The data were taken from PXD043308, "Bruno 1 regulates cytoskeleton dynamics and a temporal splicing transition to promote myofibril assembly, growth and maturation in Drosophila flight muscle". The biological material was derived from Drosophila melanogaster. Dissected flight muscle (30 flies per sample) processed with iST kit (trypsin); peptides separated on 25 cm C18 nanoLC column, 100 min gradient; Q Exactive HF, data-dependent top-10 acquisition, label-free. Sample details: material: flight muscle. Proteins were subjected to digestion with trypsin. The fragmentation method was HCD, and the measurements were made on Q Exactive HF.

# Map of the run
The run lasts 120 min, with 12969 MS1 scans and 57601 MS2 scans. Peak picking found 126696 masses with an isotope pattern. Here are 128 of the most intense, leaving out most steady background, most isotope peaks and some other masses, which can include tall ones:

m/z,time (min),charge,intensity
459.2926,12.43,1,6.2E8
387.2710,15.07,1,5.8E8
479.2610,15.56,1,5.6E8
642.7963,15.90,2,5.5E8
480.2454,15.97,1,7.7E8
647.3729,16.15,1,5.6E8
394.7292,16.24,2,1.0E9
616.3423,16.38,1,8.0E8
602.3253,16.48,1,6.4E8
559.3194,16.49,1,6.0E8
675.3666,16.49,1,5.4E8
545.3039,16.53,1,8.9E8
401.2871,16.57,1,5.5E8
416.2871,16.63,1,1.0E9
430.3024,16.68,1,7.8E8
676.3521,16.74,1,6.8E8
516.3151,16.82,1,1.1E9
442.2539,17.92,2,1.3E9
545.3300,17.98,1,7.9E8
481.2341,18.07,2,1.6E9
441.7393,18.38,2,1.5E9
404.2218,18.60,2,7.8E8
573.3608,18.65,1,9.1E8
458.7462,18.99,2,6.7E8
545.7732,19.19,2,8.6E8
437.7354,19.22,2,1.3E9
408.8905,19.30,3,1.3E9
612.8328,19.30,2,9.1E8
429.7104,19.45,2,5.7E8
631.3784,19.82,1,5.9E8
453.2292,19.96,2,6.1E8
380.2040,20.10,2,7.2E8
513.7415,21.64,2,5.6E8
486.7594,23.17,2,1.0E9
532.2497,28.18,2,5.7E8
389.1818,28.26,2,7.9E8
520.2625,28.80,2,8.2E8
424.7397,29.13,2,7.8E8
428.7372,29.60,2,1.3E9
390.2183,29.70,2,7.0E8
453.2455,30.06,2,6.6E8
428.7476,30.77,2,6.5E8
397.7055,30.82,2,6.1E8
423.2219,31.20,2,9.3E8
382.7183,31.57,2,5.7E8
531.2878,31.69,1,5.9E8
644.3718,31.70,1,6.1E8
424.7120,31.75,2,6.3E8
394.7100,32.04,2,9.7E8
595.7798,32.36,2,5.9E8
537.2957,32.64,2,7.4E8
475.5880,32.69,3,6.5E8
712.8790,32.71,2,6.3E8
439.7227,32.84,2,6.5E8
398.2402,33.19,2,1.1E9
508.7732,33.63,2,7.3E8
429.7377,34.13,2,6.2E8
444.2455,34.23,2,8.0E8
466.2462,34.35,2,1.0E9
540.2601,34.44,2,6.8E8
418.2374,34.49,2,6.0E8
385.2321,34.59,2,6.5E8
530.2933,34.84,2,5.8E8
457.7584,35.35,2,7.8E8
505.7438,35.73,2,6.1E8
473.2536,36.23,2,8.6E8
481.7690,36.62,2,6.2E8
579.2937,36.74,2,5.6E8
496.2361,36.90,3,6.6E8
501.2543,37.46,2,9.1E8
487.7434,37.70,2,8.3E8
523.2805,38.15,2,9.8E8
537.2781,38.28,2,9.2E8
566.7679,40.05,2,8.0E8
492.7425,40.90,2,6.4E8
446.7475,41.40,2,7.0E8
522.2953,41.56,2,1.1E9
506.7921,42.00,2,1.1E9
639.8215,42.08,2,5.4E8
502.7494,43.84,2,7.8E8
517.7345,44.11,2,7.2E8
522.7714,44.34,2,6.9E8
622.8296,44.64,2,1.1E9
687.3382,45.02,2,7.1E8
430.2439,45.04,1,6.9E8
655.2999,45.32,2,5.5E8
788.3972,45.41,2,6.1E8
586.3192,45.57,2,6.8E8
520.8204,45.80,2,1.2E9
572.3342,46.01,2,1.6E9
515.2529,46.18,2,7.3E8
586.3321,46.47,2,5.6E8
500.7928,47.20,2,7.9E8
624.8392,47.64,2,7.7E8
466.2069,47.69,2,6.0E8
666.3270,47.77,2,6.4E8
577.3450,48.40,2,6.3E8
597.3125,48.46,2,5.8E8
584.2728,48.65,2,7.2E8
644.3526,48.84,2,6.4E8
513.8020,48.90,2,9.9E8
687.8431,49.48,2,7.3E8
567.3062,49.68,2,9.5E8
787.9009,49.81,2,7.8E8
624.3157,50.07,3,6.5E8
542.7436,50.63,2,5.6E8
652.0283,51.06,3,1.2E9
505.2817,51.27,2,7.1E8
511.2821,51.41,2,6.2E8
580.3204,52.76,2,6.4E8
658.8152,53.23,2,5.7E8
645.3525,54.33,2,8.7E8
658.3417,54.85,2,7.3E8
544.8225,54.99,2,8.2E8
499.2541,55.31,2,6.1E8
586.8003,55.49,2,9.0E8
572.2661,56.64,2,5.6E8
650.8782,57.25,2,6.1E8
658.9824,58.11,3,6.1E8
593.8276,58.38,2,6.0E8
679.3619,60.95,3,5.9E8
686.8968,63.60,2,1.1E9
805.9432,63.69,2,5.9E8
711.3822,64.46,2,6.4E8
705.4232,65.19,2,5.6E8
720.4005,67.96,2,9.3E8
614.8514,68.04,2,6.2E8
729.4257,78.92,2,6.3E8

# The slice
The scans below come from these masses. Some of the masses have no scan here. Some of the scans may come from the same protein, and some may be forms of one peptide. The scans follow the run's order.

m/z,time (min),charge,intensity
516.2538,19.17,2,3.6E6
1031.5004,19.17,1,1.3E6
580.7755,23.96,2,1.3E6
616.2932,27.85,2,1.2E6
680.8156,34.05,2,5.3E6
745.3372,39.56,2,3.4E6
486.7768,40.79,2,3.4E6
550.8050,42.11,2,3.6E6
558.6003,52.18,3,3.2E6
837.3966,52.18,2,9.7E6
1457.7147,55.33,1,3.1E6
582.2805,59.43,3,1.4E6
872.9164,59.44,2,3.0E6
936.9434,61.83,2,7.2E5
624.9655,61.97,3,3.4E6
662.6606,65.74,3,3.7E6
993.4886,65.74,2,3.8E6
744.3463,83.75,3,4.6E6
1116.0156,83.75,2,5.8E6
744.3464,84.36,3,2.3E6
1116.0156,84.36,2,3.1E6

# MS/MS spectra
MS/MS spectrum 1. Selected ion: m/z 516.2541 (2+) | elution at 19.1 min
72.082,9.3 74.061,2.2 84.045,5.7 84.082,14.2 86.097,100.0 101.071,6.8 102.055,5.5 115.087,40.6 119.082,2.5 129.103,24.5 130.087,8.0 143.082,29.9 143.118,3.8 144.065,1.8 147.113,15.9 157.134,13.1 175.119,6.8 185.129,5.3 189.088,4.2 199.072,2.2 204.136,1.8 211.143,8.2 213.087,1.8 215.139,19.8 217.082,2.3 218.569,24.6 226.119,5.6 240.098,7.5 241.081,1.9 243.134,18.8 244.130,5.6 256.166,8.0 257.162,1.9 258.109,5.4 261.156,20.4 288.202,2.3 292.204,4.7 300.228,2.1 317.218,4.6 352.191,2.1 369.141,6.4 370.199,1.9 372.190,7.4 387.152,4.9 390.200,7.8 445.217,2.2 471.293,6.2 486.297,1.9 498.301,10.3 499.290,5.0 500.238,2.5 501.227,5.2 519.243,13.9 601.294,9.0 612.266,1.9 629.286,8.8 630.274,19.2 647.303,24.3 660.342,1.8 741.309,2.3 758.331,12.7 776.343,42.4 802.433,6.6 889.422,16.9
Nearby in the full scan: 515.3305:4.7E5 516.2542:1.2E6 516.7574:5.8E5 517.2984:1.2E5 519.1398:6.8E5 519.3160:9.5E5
Assignment: AALEQEENK [0.99]
Interpreted peaks: 84.045: imm(E-H2O); 84.082: imm(K-NH3); 86.097: imm(L/I); 101.071: imm(Q); 102.055: imm(E); 115.087: a2+; 129.103: y1-H2O+; 130.087: y1-NH3+; 143.082: b2+; 147.113: y1+; 157.134: int AL-CO; 185.129: int AL; 215.139: int LE-CO; 240.098: int EQ-H2O; 243.134: int LE; 244.130: y2-NH3+; 256.166: b3+; 258.109: int EQ; 261.156: y2+; 369.141: int EQE-H2O; 372.190: y3-H2O+; 387.152: int EQE; 390.200: y3+; 445.217: y7++; 500.238: int LEQE; 501.227: y4-H2O+; 519.243: y4+; 629.286: y5-H2O+; 630.274: y5-NH3+; 647.303: y5+; 758.331: y6-H2O+; 776.343: y6+; 889.422: y7+

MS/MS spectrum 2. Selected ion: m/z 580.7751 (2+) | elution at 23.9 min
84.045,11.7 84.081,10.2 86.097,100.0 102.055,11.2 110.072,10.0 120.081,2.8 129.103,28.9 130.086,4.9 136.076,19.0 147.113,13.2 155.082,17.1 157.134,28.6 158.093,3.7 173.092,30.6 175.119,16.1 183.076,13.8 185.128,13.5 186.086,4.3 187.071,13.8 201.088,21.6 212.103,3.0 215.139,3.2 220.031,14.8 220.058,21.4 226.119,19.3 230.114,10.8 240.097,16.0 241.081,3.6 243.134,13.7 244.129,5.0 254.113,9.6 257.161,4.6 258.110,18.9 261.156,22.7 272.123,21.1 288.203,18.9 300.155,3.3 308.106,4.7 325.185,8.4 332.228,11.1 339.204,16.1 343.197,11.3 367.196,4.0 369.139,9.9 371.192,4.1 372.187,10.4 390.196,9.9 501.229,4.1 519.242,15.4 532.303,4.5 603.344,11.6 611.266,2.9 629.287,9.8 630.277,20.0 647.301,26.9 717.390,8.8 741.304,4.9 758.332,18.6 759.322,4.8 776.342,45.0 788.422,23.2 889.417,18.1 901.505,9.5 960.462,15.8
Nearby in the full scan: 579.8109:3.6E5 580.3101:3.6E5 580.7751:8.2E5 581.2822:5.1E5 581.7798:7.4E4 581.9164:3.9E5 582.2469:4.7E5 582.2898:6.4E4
Against scan 1, this peptide measures about 129.04 Da heavier. Recurring here: scan 1's y1+, y2+, y3+, y4+, y5+, y6+ and y7+. Moved by the same mass: that scan's b2+ to 272.123 (b3+ here).
Assignment: EAALEQEENK [0.99]
Interpreted peaks: 84.045: imm(E-H2O); 84.081: imm(K-NH3); 86.097: imm(L/I); 102.055: a1+; 129.103: y1-H2O+; 130.086: y1-NH3+; 147.113: y1+; 157.134: int AL-CO; 173.092: a2+; 183.076: b2-H2O+; 185.128: int AL; 201.088: b2+; 215.139: int LE-CO; 230.114: int EQ-CO; 240.097: int EQ-H2O; 243.134: int LE; 244.129: a3+; 254.113: b3-H2O+; 258.110: int EQ; 261.156: y2+; 272.123: b3+; 367.196: b4-H2O+; 371.192: int LEQ; 372.187: y3-H2O+; 390.196: y3+; 501.229: y4-H2O+; 519.242: y4+; 629.287: y5-H2O+; 630.277: y5-NH3+; 647.301: y5+; 758.332: y6-H2O+; 759.322: y6-NH3+; 776.342: y6+; 889.417: y7+; 960.462: y8+

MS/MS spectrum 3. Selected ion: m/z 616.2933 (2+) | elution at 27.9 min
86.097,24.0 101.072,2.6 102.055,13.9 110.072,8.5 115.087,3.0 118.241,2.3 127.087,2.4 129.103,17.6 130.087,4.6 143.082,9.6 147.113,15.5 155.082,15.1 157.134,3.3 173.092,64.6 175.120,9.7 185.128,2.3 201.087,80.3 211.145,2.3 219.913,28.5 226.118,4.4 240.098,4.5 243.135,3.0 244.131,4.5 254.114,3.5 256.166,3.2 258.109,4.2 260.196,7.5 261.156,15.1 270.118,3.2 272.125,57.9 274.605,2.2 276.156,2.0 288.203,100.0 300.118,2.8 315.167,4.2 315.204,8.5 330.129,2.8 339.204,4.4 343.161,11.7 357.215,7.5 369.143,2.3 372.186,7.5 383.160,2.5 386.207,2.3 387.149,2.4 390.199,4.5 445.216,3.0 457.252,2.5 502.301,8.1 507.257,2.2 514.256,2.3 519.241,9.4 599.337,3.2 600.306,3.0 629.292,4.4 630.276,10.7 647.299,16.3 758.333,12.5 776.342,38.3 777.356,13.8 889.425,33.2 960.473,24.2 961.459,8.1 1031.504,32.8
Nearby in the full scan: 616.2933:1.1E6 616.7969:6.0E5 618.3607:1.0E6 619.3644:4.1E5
Compared with scan 2, the neutral mass is about 71.04 Da heavier. The peaks in common include that scan's y1+, y2+, y3+, y4+, y5+, y6+, y7+ and y8+. Shifted by that mass: that scan's b2+ to 272.125 (b3+ here), b3+ to 343.161 (b4+ here).
Assignment: AEAALEQEENK [0.99]
Interpreted peaks: 86.097: imm(L/I); 101.072: imm(Q); 102.055: imm(E); 115.087: int AA-CO; 129.103: y1-H2O+; 130.087: y1-NH3+; 143.082: int AA; 147.113: y1+; 157.134: int AL-CO; 173.092: a2+; 185.128: int AL; 201.087: b2+; 240.098: int EQ-H2O; 243.135: int LE; 244.131: a3+; 254.114: b3-H2O+; 256.166: int AAL; 258.109: int EQ; 261.156: y2+; 272.125: b3+; 315.167: a4+; 343.161: b4+; 369.143: int EQE-H2O; 372.186: y3-H2O+; 387.149: int EQE; 390.199: y3+; 445.216: y7++; 519.241: y4+; 629.292: y5-H2O+; 630.276: y5-NH3+; 647.299: y5+; 758.333: y6-H2O+; 776.342: y6+; 889.425: y7+; 960.473: y8+; 1031.504: y9+

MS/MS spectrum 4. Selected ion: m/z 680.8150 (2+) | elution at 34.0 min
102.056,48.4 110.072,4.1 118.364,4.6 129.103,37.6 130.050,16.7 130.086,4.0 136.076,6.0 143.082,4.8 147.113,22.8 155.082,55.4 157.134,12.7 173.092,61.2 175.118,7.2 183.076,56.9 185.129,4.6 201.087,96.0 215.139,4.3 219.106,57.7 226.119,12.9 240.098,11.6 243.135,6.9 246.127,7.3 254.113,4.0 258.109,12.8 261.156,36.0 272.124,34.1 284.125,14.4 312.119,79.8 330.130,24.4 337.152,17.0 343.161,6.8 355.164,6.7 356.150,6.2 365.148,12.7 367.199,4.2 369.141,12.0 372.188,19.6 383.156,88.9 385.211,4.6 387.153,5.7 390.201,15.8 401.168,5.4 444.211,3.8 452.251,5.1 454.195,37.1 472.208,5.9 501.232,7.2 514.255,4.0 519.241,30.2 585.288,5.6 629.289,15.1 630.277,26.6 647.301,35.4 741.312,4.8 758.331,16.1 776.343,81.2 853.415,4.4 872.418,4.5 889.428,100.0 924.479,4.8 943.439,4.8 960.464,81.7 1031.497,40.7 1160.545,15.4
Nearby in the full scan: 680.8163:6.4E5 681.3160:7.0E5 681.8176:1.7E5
Compared with scan 3, this peptide measures about 129.04 Da heavier. Shared peaks include that scan's y2+, y3+, y4+, y5+, y6+, y7+, y8+ and y9+. Moved by the same mass: scan 3's b2+ to 330.130 (b3+ here), b3+ to 401.168 (b4+ here), b4+ to 472.208 (b5+ here).
Assignment: EAEAALEQEENK [0.99]
Interpreted peaks: 102.056: a1+; 129.103: y1-H2O+; 130.086: y1-NH3+; 143.082: int AA; 147.113: y1+; 157.134: int AL-CO; 173.092: a2+; 183.076: b2-H2O+; 185.129: int AL; 201.087: b2+; 215.139: int LE-CO; 240.098: int EQ-H2O; 243.135: int LE; 254.113: int AEA-H2O; 258.109: int EQ; 261.156: y2+; 272.124: int AEA; 312.119: b3-H2O+; 330.130: b3+; 343.161: int AEAA; 369.141: int EQE-H2O; 372.188: y3-H2O+; 383.156: b4-H2O+; 385.211: int EAAL; 387.153: int EQE; 390.201: y3+; 401.168: b4+; 444.211: a5+; 454.195: b5-H2O+; 472.208: b5+; 501.232: y4-H2O+; 519.241: y4+; 585.288: b6+; 629.289: y5-H2O+; 630.277: y5-NH3+; 647.301: y5+; 758.331: y6-H2O+; 776.343: y6+; 889.428: y7+; 943.439: y8-NH3+; 960.464: y8+; 1031.497: y9+; 1160.545: y10+

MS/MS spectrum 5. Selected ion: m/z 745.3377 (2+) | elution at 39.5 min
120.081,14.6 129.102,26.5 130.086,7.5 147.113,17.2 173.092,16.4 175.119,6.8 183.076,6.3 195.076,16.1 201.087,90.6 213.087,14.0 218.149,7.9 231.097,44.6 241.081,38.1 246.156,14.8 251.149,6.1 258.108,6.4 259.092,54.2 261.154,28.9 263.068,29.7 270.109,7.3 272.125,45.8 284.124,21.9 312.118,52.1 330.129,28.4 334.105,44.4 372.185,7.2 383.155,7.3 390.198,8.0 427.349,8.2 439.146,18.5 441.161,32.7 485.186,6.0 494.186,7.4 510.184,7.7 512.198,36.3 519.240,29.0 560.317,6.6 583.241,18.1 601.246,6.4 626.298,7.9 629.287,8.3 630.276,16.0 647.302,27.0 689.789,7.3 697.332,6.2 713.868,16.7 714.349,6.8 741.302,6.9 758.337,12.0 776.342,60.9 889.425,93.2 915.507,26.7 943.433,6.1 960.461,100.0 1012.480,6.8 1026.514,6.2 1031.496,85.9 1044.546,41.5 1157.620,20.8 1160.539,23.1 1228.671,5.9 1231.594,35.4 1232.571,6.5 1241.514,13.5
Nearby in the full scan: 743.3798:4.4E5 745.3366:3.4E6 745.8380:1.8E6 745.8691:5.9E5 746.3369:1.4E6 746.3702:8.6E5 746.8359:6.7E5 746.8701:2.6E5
Compared with scan 4, the neutral mass is about 129.05 Da heavier. Shared peaks include scan 4's y3+, y4+, y5+, y6+, y7+, y8+, y9+ and y10+. Shifted by that mass: scan 4's b2+ to 330.129 (b3+ here), b5+ to 601.246 (b6+ here).
Assignment: EEAEAALEQEENK [0.99]
Interpreted peaks: 129.102: y1-H2O+; 130.086: y1-NH3+; 147.113: y1+; 173.092: int EA-CO; 183.076: int EA-H2O; 201.087: int EA; 231.097: a2+; 241.081: b2-H2O+; 258.108: int EQ; 259.092: b2+; 261.154: y2+; 272.125: int AEA; 312.118: b3-H2O+; 330.129: b3+; 372.185: y3-H2O+; 390.198: y3+; 441.161: b4-H2O+; 512.198: b5-H2O+; 519.240: y4+; 583.241: b6-H2O+; 601.246: b6+; 629.287: y5-H2O+; 630.276: y5-NH3+; 647.302: y5+; 758.337: y6-H2O+; 776.342: y6+; 889.425: y7+; 943.433: y8-NH3+; 960.461: y8+; 1031.496: y9+; 1160.539: y10+

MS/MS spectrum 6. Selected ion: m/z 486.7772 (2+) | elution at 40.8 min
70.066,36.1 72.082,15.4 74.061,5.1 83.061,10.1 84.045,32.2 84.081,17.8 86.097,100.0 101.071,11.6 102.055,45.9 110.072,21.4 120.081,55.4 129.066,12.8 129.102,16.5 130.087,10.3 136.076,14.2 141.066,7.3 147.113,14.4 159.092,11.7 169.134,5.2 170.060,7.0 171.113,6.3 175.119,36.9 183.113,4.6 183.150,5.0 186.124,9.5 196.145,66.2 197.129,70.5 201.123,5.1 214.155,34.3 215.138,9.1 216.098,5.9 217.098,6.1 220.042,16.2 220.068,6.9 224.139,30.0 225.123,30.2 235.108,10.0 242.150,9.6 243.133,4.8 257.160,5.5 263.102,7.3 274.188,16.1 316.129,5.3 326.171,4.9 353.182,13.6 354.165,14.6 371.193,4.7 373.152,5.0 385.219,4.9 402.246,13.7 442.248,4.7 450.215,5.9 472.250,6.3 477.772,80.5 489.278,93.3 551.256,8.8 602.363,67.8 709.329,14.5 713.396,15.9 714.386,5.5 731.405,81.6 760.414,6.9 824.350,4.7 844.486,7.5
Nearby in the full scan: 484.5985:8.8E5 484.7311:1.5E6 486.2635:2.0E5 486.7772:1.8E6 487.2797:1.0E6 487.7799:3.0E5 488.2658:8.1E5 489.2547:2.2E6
Assignment: QLELSQVR [0.99]
Interpreted peaks: 72.082: imm(V); 84.045: imm(E-H2O); 86.097: imm(L/I); 101.071: a1+; 102.055: imm(E); 175.119: y1+; 183.113: int LS-H2O; 201.123: int LS; 214.155: a2+; 215.138: int LE-CO; 216.098: int SQ; 224.139: b2-H2O+; 225.123: b2-NH3+; 242.150: b2+; 243.133: int LE; 257.160: y2-NH3+; 274.188: y2+; 353.182: b3-H2O+; 354.165: b3-NH3+; 371.193: b3+; 385.219: y3-NH3+; 402.246: y3+; 472.250: y4-NH3+; 477.772: p-H2O++; 489.278: y4+; 602.363: y5+; 713.396: y6-H2O+; 731.405: y6+; 844.486: y7+

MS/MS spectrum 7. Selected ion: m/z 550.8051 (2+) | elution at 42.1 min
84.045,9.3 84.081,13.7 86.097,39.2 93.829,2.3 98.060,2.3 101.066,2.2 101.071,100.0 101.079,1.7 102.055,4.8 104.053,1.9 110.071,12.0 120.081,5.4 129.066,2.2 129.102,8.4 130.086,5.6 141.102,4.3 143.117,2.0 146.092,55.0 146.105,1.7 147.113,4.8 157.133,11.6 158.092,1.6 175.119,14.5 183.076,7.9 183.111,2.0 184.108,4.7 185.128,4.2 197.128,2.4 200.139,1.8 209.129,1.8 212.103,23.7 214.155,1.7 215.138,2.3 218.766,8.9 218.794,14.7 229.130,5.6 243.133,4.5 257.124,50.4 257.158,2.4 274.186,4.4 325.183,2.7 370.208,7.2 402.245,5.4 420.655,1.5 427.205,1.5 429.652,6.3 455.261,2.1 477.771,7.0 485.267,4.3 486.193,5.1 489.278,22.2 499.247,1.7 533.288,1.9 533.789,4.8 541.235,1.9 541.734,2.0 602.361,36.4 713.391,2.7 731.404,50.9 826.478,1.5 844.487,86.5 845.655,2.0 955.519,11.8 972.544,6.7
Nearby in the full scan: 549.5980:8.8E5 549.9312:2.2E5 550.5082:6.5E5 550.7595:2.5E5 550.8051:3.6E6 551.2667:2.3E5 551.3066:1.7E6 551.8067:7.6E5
Compared with scan 6, the neutral mass is about 128.06 Da heavier. Recurring here: scan 6's y1+, y2+, y3+, y4+, y5+, y6+ and y7+. Moved by the same mass: scan 6's b2+ to 370.208 (b3+ here), b3+ to 499.247 (b4+ here).
Assignment: (cam)-AQLELSQVR [0.85] or something unlisted [0.15]
Interpreted peaks: 84.045: imm(E-H2O); 86.097: imm(L/I); 101.071: a1+; 102.055: imm(E); 129.066: b1+; 158.092: y1-NH3+; 175.119: y1+; 215.138: int LE-CO; 229.130: a2+; 243.133: int LE; 257.124: b2+; 257.158: y2-NH3+; 274.186: y2+; 370.208: b3+; 402.245: y3+; 477.771: y8-H2O++; 489.278: y4+; 499.247: b4+; 602.361: y5+; 713.391: y6-H2O+; 731.404: y6+; 826.478: y7-H2O+; 844.487: y7+; 955.519: y8-NH3+; 972.544: y8+

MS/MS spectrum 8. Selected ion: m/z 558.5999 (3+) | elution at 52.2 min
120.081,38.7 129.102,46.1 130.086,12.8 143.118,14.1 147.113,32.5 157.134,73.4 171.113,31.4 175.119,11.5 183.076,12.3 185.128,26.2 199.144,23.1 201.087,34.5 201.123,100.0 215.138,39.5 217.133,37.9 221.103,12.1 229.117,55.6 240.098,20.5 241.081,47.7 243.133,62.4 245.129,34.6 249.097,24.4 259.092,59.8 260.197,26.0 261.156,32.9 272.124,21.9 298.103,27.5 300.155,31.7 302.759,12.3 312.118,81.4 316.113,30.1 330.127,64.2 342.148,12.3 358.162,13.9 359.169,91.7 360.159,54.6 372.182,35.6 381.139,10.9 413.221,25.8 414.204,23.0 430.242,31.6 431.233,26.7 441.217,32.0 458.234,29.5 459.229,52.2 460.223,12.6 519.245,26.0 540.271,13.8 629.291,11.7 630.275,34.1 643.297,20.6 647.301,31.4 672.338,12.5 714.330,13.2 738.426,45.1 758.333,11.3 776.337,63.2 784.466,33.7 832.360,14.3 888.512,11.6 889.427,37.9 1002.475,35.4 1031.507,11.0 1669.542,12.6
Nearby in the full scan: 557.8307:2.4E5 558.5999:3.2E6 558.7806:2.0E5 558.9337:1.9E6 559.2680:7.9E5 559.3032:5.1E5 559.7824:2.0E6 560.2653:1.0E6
Compared with scan 5, this peptide measures about 184.12 Da heavier. Recurring here: scan 5's y1+, y2+, y4+, y5+, y6+, y7+ and y9+.
Assignment: ALEEAEAALEQEENK [0.99]
Interpreted peaks: 129.102: y1-H2O+; 130.086: y1-NH3+; 147.113: y1+; 157.134: a2+; 185.128: b2+; 261.156: y2+; 272.124: int AEA; 312.118: int EEA-H2O; 330.127: int EEA; 372.182: y3-H2O+; 519.245: y4+; 629.291: y5-H2O+; 630.275: y5-NH3+; 643.297: b6+; 647.301: y5+; 714.330: b7+; 758.333: y6-H2O+; 776.337: y6+; 889.427: y7+; 1031.507: y9+

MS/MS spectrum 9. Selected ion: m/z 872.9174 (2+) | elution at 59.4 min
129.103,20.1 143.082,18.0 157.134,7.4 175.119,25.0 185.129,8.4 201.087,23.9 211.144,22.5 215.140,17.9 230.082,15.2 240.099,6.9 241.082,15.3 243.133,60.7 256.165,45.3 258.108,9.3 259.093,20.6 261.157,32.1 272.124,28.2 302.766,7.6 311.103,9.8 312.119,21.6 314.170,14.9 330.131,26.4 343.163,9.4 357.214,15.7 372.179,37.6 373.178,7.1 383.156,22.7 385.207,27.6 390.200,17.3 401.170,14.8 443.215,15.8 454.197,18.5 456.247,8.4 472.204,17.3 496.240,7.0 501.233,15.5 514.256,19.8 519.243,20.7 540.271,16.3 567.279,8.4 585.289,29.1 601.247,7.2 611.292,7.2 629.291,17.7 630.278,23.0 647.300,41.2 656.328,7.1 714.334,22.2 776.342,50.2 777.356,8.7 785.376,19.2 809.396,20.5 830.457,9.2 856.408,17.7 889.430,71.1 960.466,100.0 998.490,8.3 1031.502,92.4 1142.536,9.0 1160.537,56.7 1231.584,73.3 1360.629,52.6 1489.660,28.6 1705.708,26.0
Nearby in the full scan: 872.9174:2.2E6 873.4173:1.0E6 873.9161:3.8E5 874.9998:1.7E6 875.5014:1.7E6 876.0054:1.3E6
Against scan 8, this peptide measures about 71.04 Da heavier. Recurring here: that scan's y2+, y4+, y5+, y6+, y7+ and y9+. Moved by the same mass: scan 8's b2+ to 256.165 (b3+ here), b6+ to 714.334 (b7+ here), b7+ to 785.376 (b8+ here).
Assignment: AALEEAEAALEQEENK [0.99]
Interpreted peaks: 129.103: y1-H2O+; 143.082: b2+; 157.134: int AL-CO; 185.129: int AL; 201.087: int EA; 215.140: int LE-CO; 240.099: int EQ-H2O; 241.082: int EE-H2O; 243.133: int LE; 256.165: b3+; 258.108: int EQ; 259.093: int EE; 261.157: y2+; 272.124: int AEA; 312.119: int EEA-H2O; 314.170: int ALE; 330.131: int EEA; 343.163: int AEAA; 357.214: a4+; 372.179: int LEE; 373.178: y3-NH3+; 385.207: b4+; 390.200: y3+; 401.170: int EAEA; 443.215: int ALEE; 496.240: b5-H2O+; 501.233: y4-H2O+; 514.256: b5+; 519.243: y4+; 567.279: b6-H2O+; 585.289: b6+; 629.291: y5-H2O+; 630.278: y5-NH3+; 647.300: y5+; 714.334: b7+; 776.342: y6+; 785.376: b8+; 856.408: b9+; 889.430: y7+; 960.466: y8+; 1031.502: y9+; 1142.536: y10-H2O+; 1160.537: y10+; 1231.584: y11+; 1360.629: y12+; 1489.660: y13+

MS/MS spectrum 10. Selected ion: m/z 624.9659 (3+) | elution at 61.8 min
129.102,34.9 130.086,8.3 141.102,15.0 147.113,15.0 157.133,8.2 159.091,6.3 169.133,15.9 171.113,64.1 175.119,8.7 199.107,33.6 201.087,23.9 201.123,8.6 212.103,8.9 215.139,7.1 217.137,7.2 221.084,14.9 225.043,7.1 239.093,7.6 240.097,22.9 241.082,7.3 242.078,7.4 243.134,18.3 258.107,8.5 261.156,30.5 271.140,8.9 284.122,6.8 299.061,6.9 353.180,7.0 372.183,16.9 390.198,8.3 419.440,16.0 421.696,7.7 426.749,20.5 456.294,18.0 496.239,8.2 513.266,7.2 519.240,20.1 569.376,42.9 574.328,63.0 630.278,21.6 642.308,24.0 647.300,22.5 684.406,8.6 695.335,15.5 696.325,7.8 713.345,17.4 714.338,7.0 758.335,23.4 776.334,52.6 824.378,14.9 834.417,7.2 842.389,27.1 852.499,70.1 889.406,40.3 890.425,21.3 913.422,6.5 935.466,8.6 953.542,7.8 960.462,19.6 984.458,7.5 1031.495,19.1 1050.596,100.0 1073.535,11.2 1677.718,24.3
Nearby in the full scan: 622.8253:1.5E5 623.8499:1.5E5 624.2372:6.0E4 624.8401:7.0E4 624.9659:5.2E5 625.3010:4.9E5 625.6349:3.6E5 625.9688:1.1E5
Compared with scan 9, the neutral mass is about 128.06 Da heavier. Shared peaks include scan 9's y2+, y3+, y4+, y5+, y6+, y8+ and y9+. Moved by the same mass: scan 9's b2+ to 271.140 (b3+ here), b4+ to 513.266 (b5+ here), b5+ to 642.308 (b6+ here), b6+ to 713.345 (b7+ here), b7+ to 842.389 (b8+ here).
Assignment: QAALEEAEAALEQEENK [0.99]
Interpreted peaks: 129.102: y1-H2O+; 130.086: y1-NH3+; 147.113: y1+; 261.156: y2+; 271.140: b3+; 372.183: y3-H2O+; 390.198: y3+; 496.239: b5-NH3+; 513.266: b5+; 519.240: y4+; 630.278: y5-NH3+; 642.308: b6+; 647.300: y5+; 695.335: b7-H2O+; 696.325: b7-NH3+; 713.345: b7+; 758.335: y6-H2O+; 776.334: y6+; 824.378: b8-H2O+; 842.389: b8+; 913.422: b9+; 960.462: y8+; 984.458: b10+; 1031.495: y9+

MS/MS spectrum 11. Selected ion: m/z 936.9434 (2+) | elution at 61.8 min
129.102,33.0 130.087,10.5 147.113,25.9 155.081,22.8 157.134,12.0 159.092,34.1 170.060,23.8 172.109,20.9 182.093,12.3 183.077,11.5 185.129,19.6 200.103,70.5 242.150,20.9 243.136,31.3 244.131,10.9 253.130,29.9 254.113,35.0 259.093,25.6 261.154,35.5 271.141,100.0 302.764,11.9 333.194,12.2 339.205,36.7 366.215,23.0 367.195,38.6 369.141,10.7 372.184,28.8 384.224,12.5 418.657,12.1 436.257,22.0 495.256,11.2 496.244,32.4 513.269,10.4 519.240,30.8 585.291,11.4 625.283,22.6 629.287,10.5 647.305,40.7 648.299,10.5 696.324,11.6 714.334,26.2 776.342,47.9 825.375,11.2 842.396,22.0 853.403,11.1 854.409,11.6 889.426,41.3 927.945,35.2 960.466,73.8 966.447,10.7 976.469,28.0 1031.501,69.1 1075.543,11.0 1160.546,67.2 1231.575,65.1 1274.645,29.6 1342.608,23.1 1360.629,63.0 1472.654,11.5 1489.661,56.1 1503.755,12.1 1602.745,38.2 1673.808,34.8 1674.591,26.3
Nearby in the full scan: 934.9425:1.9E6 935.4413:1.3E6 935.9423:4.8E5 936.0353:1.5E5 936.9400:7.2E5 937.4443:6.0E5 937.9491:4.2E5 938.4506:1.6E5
The same neutral mass as scan 10, in a different charge state and at about the same time. Recurring here: that scan's b8+, y1+, y2+, y4+, y5+, y6+, y8+ and y9+.
Assignment: QAALEEAEAALEQEENK [0.99]
Interpreted peaks: 129.102: y1-H2O+; 130.087: y1-NH3+; 147.113: y1+; 157.134: int AL-CO; 172.109: a2+; 182.093: b2-H2O+; 183.077: b2-NH3+; 185.129: int AL; 200.103: b2+; 243.136: int LE; 244.131: y2-NH3+; 253.130: b3-H2O+; 254.113: b3-NH3+; 259.093: int EE; 261.154: y2+; 271.141: b3+; 366.215: b4-H2O+; 367.195: b4-NH3+; 372.184: y3-H2O+; 384.224: b4+; 495.256: b5-H2O+; 496.244: b5-NH3+; 513.269: b5+; 519.240: y4+; 625.283: b6-NH3+; 629.287: y5-H2O+; 647.305: y5+; 696.324: b7-NH3+; 776.342: y6+; 825.375: b8-NH3+; 842.396: b8+; 889.426: y7+; 927.945: p-H2O++; 960.466: y8+; 966.447: b10-H2O+; 1031.501: y9+; 1160.546: y10+; 1231.575: y11+; 1342.608: y12-H2O+; 1360.629: y12+; 1472.654: y13-NH3+; 1489.661: y13+; 1602.745: y14+; 1673.808: y15+

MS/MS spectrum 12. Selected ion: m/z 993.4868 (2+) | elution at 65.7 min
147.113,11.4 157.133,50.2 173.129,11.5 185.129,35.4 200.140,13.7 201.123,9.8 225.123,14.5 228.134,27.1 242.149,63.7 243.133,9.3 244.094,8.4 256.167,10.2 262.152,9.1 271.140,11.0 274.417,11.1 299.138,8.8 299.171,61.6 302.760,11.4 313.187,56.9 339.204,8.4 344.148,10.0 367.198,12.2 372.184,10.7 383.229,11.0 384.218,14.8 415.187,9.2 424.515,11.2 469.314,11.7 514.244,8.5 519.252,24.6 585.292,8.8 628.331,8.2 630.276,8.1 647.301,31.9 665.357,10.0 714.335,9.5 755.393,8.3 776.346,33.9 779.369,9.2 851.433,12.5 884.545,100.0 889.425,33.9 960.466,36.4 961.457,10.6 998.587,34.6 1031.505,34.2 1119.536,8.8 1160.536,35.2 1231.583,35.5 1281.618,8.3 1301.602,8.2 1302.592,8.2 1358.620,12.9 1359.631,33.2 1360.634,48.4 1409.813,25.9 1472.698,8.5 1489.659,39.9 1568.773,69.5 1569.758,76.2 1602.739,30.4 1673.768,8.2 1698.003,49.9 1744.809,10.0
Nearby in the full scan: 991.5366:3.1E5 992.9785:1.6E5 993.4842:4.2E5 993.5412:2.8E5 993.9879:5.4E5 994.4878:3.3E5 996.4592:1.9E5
Compared with scan 10, the neutral mass is about 113.08 Da heavier. Recurring here: scan 10's y1+, y5+, y6+, y8+ and y9+. Moved by the same mass: scan 10's b3+ to 384.218 (b4+ here), b6+ to 755.393 (b7+ here).
Assignment: LQAALEEAEAALEQEENK [0.99]
Interpreted peaks: 147.113: y1+; 225.123: b2-NH3+; 242.149: b2+; 256.167: int AAL; 271.140: int QAA; 313.187: b3+; 367.198: b4-NH3+; 372.184: y3-H2O+; 384.218: b4+; 630.276: y5-NH3+; 647.301: y5+; 755.393: b7+; 776.346: y6+; 889.425: y7+; 960.466: y8+; 1031.505: y9+; 1160.536: y10+; 1231.583: y11+; 1360.634: y12+; 1489.659: y13+; 1602.739: y14+; 1673.768: y15+; 1744.809: y16+

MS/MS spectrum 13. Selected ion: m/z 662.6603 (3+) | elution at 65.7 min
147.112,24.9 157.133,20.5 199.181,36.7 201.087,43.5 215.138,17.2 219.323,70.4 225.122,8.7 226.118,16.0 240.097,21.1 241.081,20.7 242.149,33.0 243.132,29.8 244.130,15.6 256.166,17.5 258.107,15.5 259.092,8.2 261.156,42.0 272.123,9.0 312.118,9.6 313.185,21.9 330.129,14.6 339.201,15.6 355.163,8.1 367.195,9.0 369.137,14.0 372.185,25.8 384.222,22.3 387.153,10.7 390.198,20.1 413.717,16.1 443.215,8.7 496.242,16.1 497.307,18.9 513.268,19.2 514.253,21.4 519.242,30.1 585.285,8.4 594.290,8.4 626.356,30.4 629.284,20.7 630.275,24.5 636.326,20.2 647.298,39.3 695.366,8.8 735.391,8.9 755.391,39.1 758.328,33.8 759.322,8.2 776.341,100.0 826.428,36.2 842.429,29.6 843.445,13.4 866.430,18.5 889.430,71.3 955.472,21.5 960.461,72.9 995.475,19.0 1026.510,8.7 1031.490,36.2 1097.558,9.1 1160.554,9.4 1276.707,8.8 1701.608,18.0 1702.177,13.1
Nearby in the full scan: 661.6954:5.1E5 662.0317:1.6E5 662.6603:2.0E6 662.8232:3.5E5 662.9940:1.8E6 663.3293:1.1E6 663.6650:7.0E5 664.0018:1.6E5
Same neutral mass as scan 12, at another charge and at about the same time. Recurring here: that scan's b7+, y1+, y5+, y6+, y7+, y8+, y9+ and y10+.
Assignment: LQAALEEAEAALEQEENK [0.99]
Interpreted peaks: 147.112: y1+; 201.087: int EA; 215.138: int LE-CO; 225.122: b2-NH3+; 240.097: int EQ-H2O; 241.081: int EE-H2O; 242.149: b2+; 243.132: int LE; 244.130: y2-NH3+; 256.166: int AAL; 258.107: int EQ; 259.092: int EE; 261.156: y2+; 272.123: int AEA; 312.118: int EEA-H2O; 313.185: b3+; 330.129: int EEA; 367.195: b4-NH3+; 369.137: int EQE-H2O; 372.185: y3-H2O+; 384.222: b4+; 387.153: int EQE; 390.198: y3+; 443.215: int ALEE; 497.307: b5+; 519.242: y4+; 626.356: b6+; 629.284: y5-H2O+; 630.275: y5-NH3+; 647.298: y5+; 755.391: b7+; 758.328: y6-H2O+; 759.322: y6-NH3+; 776.341: y6+; 826.428: b8+; 889.430: y7+; 955.472: b9+; 960.461: y8+; 1026.510: b10+; 1031.490: y9+; 1097.558: b11+; 1160.554: y10+

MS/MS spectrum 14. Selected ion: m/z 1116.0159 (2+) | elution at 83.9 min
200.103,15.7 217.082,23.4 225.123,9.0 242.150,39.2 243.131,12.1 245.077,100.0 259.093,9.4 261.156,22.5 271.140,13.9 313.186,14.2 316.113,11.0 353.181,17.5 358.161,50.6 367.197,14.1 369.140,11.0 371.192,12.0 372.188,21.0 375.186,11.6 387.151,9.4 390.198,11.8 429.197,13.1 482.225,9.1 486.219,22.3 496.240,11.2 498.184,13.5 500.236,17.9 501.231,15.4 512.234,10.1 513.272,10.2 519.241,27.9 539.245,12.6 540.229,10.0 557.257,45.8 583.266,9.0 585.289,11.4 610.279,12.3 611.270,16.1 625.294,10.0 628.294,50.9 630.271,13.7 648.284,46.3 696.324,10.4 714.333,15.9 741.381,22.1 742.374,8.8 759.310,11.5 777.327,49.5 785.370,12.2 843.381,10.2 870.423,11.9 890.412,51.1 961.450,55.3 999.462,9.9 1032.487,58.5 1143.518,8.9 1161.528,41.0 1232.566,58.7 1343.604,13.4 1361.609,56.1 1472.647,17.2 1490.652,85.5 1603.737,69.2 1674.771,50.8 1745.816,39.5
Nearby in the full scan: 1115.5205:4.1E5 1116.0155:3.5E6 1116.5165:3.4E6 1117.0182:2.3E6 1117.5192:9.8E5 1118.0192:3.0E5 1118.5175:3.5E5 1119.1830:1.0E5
Compared with scan 13, this peptide measures about 245.06 Da heavier. The peaks in common include that scan's y2+, y3+ and y4+.
Assignment: DELQAALEEAEAALEQ(deam)EENK [0.99]
Interpreted peaks: 200.103: int QA; 217.082: a2+; 242.150: int LQ; 245.077: b2+; 259.093: int EE; 261.156: y2+; 271.140: int QAA; 313.186: int LQA; 353.181: int ELQ-H2O; 358.161: b3+; 371.192: int ELQ; 372.188: y3-H2O+; 390.198: y3+; 486.219: b4+; 501.231: y4-H2O+; 519.241: y4+; 539.245: b5-H2O+; 540.229: b5-NH3+; 557.257: b5+; 610.279: b6-H2O+; 611.270: b6-NH3+; 628.294: b6+; 630.271: y5-H2O+; 648.284: y5+; 741.381: b7+; 759.310: y6-H2O+; 777.327: y6+; 870.423: b8+; 890.412: y7+; 961.450: y8+; 999.462: b9+; 1032.487: y9+; 1143.518: y10-H2O+; 1161.528: y10+; 1232.566: y11+; 1343.604: y12-H2O+; 1361.609: y12+; 1472.647: y13-H2O+; 1490.652: y13+; 1603.737: y14+; 1674.771: y15+; 1745.816: y16+

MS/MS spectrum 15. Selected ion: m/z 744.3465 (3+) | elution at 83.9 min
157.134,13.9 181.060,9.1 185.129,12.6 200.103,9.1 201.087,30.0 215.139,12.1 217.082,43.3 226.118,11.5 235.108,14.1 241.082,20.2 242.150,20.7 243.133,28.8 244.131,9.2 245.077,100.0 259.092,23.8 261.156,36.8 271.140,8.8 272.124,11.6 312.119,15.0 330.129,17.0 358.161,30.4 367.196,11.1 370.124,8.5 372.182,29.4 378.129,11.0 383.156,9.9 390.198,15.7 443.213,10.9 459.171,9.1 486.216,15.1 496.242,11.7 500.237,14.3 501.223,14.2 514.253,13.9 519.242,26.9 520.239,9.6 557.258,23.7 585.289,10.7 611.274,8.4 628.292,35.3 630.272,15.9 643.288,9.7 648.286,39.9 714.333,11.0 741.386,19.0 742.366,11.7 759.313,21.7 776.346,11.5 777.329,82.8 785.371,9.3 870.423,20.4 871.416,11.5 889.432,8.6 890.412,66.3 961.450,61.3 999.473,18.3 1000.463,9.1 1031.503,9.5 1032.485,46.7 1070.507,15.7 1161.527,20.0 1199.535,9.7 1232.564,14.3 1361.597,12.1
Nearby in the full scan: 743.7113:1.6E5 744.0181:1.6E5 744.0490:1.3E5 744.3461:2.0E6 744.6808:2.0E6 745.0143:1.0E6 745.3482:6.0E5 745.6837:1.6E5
Same neutral mass as scan 14, in a different charge state and at about the same time. Recurring here: that scan's y5+, y6+, y7+, y8+, y9+, y10+, y11+ and y12+.
Assignment: DELQAALEEAEAALEQ(deam)EENK [0.99]
Interpreted peaks: 157.134: int AL-CO; 185.129: int AL; 200.103: int QA; 201.087: int EA; 215.139: int EL-CO; 217.082: a2+; 241.082: int EE-H2O; 242.150: int LQ; 243.133: int EL; 244.131: y2-NH3+; 245.077: b2+; 259.092: int EE; 261.156: y2+; 271.140: int QAA; 272.124: int AEA; 312.119: int EEA-H2O; 330.129: int EEA; 358.161: b3+; 372.182: y3-H2O+; 390.198: y3+; 443.213: int ALEE; 459.171: int EEAE; 486.216: b4+; 501.223: y4-H2O+; 519.242: y4+; 557.258: b5+; 611.274: b6-NH3+; 628.292: b6+; 630.272: y5-H2O+; 648.286: y5+; 741.386: b7+; 759.313: y6-H2O+; 777.329: y6+; 870.423: b8+; 890.412: y7+; 961.450: y8+; 999.473: b9+; 1032.485: y9+; 1070.507: b10+; 1161.527: y10+; 1199.535: b11+; 1232.564: y11+; 1361.597: y12+

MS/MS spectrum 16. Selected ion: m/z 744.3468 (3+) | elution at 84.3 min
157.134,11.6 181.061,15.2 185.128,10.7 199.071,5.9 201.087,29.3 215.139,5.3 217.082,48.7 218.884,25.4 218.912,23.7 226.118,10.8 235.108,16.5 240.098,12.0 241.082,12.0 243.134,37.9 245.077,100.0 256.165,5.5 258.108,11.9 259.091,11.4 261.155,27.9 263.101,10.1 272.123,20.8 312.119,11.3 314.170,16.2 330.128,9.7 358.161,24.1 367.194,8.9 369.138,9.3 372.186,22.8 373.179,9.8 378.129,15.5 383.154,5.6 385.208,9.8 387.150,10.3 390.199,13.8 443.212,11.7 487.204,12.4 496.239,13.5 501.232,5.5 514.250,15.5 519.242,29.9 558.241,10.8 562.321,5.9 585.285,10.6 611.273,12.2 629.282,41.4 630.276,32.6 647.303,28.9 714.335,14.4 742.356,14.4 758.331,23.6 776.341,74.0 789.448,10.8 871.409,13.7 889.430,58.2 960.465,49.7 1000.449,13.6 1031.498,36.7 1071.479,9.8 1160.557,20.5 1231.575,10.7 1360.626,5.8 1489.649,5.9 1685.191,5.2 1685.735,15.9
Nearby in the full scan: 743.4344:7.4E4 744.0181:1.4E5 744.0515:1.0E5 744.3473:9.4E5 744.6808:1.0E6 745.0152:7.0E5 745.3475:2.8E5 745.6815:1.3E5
The same precursor as scan 15 and at about the same time. A modification may sit on another residue here, which would move the fragments between the two sites. Shared peaks include scan 15's b2+, b3+, y2+, y3+ and y4+.
Assignment: DELQ(deam)AALEEAEAALEQEENK [0.99]
Interpreted peaks: 157.134: int AL-CO; 185.128: int AL; 201.087: int Q(deam)A; 215.139: int EL-CO; 217.082: a2+; 240.098: int EQ-H2O; 241.082: int EE-H2O; 243.134: int EL; 245.077: b2+; 256.165: int AAL; 258.108: int EQ; 259.091: int EE; 261.155: y2+; 272.123: int Q(deam)AA; 312.119: int EEA-H2O; 314.170: int LQ(deam)A; 330.128: int EEA; 358.161: b3+; 369.138: int EQE-H2O; 372.186: y3-H2O+; 385.208: int LQ(deam)AA; 387.150: int EQE; 390.199: y3+; 443.212: int ELQ(deam)A; 487.204: b4+; 501.232: y4-H2O+; 519.242: y4+; 558.241: b5+; 611.273: b6-H2O+; 629.282: b6+; 630.276: y5-NH3+; 647.303: y5+; 742.356: b7+; 758.331: y6-H2O+; 776.341: y6+; 871.409: b8+; 889.430: y7+; 960.465: y8+; 1000.449: b9+; 1031.498: y9+; 1071.479: b10+; 1160.557: y10+; 1231.575: y11+; 1360.626: y12+; 1489.649: y13+

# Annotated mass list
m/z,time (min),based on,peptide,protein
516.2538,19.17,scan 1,AALEQEENK,Mhc
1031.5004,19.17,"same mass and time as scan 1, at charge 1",AALEQEENK,Mhc
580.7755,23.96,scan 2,EAALEQEENK,Mhc
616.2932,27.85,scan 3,AEAALEQEENK,Mhc
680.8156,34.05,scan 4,EAEAALEQEENK,Mhc
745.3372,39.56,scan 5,EEAEAALEQEENK,Mhc
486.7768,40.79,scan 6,QLELSQVR,Mhc
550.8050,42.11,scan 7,(cam)-AQLELSQVR,Mhc
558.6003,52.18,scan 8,ALEEAEAALEQEENK,Mhc
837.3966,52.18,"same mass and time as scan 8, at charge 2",ALEEAEAALEQEENK,Mhc
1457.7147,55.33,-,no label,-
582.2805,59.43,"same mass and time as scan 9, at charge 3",AALEEAEAALEQEENK,Mhc
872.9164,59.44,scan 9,AALEEAEAALEQEENK,Mhc
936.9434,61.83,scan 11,QAALEEAEAALEQEENK,Mhc
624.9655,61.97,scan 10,QAALEEAEAALEQEENK,Mhc
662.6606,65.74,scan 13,LQAALEEAEAALEQEENK,Mhc
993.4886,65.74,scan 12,LQAALEEAEAALEQEENK,Mhc
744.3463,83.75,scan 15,DELQAALEEAEAALEQ(deam)EENK,Mhc
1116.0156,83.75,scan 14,DELQAALEEAEAALEQ(deam)EENK,Mhc
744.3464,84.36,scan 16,DELQ(deam)AALEEAEAALEQEENK,Mhc
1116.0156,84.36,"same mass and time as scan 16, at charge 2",DELQ(deam)AALEEAEAALEQEENK,Mhc

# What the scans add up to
- Scans 1, 2, 3, 4, 5, 6, 7, 8, 9, 10, 11, 12, 13, 14, 15 and 16: 12 peptides of Myosin heavy chain, muscle (Mhc, P05661). These scans cover residues 1537-1556 and 1560-1568 of its 1962 residues.